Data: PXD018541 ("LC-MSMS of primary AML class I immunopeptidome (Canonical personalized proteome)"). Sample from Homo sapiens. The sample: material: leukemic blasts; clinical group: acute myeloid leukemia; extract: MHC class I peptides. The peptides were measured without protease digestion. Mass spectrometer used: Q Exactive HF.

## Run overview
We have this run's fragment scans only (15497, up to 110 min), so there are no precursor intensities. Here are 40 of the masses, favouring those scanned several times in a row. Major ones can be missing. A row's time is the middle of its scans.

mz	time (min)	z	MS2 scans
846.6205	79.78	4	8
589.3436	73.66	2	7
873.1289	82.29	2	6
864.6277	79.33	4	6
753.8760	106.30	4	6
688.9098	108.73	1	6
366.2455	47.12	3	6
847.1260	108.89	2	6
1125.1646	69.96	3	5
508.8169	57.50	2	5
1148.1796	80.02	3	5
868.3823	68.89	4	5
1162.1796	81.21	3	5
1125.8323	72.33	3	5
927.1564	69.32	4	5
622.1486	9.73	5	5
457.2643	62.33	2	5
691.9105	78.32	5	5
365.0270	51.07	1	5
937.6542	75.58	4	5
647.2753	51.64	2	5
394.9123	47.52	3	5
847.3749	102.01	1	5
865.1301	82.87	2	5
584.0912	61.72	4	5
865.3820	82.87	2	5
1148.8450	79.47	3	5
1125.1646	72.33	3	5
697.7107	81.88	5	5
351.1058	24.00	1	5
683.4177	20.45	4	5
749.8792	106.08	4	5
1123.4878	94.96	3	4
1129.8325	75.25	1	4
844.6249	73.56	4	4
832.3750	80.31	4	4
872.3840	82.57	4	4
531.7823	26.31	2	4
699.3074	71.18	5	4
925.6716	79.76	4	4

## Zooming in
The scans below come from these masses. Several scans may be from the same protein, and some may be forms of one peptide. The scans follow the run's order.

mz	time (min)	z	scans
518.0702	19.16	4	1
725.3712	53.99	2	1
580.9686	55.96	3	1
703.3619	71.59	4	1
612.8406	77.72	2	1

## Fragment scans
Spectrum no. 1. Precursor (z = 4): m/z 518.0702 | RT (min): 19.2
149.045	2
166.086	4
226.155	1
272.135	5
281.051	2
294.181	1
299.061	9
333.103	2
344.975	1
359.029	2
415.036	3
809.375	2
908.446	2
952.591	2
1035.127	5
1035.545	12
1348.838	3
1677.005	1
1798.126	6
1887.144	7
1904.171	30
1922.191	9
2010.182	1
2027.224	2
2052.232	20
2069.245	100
Peak assignments: 166.086 (y1 +F), 294.181 (y2 +K), 1798.126 (y15), 272.135 (b2 +RD), 1348.838 (b11), 1677.005 (b14 +EAK), 1904.171 (b16 +VK), 952.591 (b16^2+), 1887.144 (b16-NH3), 1035.127 (parent^2+), 2069.245 (parent)
Candidate: RDPALKRKARREAKVKF (90%)
Source protein: Large ribosomal subunit protein eL27 (RPL27, P61353)

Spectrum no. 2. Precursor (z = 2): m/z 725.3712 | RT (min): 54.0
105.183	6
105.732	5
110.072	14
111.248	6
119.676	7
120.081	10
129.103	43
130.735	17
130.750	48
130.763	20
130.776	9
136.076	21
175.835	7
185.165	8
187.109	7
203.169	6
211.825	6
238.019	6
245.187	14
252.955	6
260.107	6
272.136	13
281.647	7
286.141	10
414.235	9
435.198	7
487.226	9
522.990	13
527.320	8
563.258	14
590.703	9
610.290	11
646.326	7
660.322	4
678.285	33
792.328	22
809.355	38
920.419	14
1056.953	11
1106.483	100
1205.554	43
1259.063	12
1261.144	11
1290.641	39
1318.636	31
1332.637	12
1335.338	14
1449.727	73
Peak assignments: 245.187 (y2 +IL), 272.136 (b2 +RD), 435.198 (b3 +Y), 563.258 (b4 +Q), 678.285 (b5 +D), 792.328 (b6 +N), 920.419 (b7 +K), 1106.483 (b9 +AD), 1205.554 (b10 +V), 1318.636 (b11 +I), 487.226 (b8-H2O^2+), 1290.641 (a11), 1449.727 (parent), 286.141 (int. ADV), 414.235 (int. KADV), 136.076 (Imm-Y)
Candidate: RDYQDNKADVIL (99%)
Source protein: Eukaryotic translation initiation factor 1A, Y-chromosomal (EIF1AY, O14602) (or a close relative)

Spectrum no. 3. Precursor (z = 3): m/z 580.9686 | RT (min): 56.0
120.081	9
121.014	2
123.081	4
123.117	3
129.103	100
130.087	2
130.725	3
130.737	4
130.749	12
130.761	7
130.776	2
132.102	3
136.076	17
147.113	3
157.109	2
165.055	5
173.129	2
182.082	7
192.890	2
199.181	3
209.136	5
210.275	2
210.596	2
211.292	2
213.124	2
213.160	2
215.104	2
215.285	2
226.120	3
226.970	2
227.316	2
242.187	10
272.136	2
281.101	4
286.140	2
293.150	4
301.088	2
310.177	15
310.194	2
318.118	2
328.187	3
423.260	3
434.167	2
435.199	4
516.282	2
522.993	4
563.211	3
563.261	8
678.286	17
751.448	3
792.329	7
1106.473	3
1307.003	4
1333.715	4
Compared with scan 2, the neutral mass is about 291.16 Da heavier. Recurring here: that scan's b2, b3, b4, b5 and b6.
Peak assignments: 182.082 (y1 +Y), 310.177 (y2 +K), 423.260 (y3 +L), 272.136 (b2 +RD), 435.199 (b3 +Y), 563.261 (b4 +Q), 678.286 (b5 +D), 792.329 (b6 +N), 293.150 (y2-NH3), 286.140 (int. ADV), 328.187 (int. DVI), 136.076 (Imm-Y)
Candidate: RDYQDNKADVILKY (99%)
Source protein: Eukaryotic translation initiation factor 1A, Y-chromosomal (EIF1AY, O14602) (or a close relative)

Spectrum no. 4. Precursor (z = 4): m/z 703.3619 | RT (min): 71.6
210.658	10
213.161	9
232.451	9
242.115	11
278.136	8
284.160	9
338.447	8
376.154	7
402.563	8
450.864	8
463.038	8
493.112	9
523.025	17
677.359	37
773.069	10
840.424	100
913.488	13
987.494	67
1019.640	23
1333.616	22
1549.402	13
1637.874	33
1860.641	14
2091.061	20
Peak assignments: 278.136 (y3 +STA), 677.359 (y7), 840.424 (y8 +Y), 987.494 (y9 +F), 1019.640 (b9), 1637.874 (b14), 376.154 (int. PYD)
Candidate: KLAKHKELAPYDENWFYTRAASTA (90%)
Source protein: Small ribosomal subunit protein eS19 (RPS19, P39019)

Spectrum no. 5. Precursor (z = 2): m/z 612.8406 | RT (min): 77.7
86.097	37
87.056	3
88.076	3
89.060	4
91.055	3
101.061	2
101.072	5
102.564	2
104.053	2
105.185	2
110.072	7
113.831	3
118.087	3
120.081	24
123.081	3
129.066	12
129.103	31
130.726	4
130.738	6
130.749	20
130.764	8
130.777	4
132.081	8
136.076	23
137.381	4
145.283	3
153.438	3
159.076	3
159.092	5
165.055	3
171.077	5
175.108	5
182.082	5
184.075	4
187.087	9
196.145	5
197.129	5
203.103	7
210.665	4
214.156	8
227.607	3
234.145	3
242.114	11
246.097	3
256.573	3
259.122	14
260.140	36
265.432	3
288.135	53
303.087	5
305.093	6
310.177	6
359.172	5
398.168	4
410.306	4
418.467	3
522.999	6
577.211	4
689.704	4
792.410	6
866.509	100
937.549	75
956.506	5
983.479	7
Peak assignments: 118.087 (y1 +V), 175.108 (y2 +G), 866.509 (y8), 937.549 (y9 +A), 288.135 (b2 +TW), 359.172 (b3 +A), 260.140 (a2), 86.097 (Imm-L/I), 159.092 (Imm-W)
Candidate: TWAPERPLVGV (70%) / other (30%)
Source protein: Filamin-A (FLNA, P21333), if the peptide is right

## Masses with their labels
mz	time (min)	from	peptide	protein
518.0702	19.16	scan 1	RDPALKRKARREAKVKF	RPL27
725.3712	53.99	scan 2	RDYQDNKADVIL	EIF1AY (or a close relative)
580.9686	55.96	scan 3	RDYQDNKADVILKY	EIF1AY (or a close relative)
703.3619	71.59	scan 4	KLAKHKELAPYDENWFYTRAASTA	RPS19
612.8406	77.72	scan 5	TWAPERPLVGV (uncertain)	FLNA, if the peptide is right

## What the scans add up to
- Scans 2 and 3: 2 peptides of Eukaryotic translation initiation factor 1A, Y-chromosomal (EIF1AY, O14602). These scans cover residues 82-95 of its 144 residues. Each could also come from a close relative.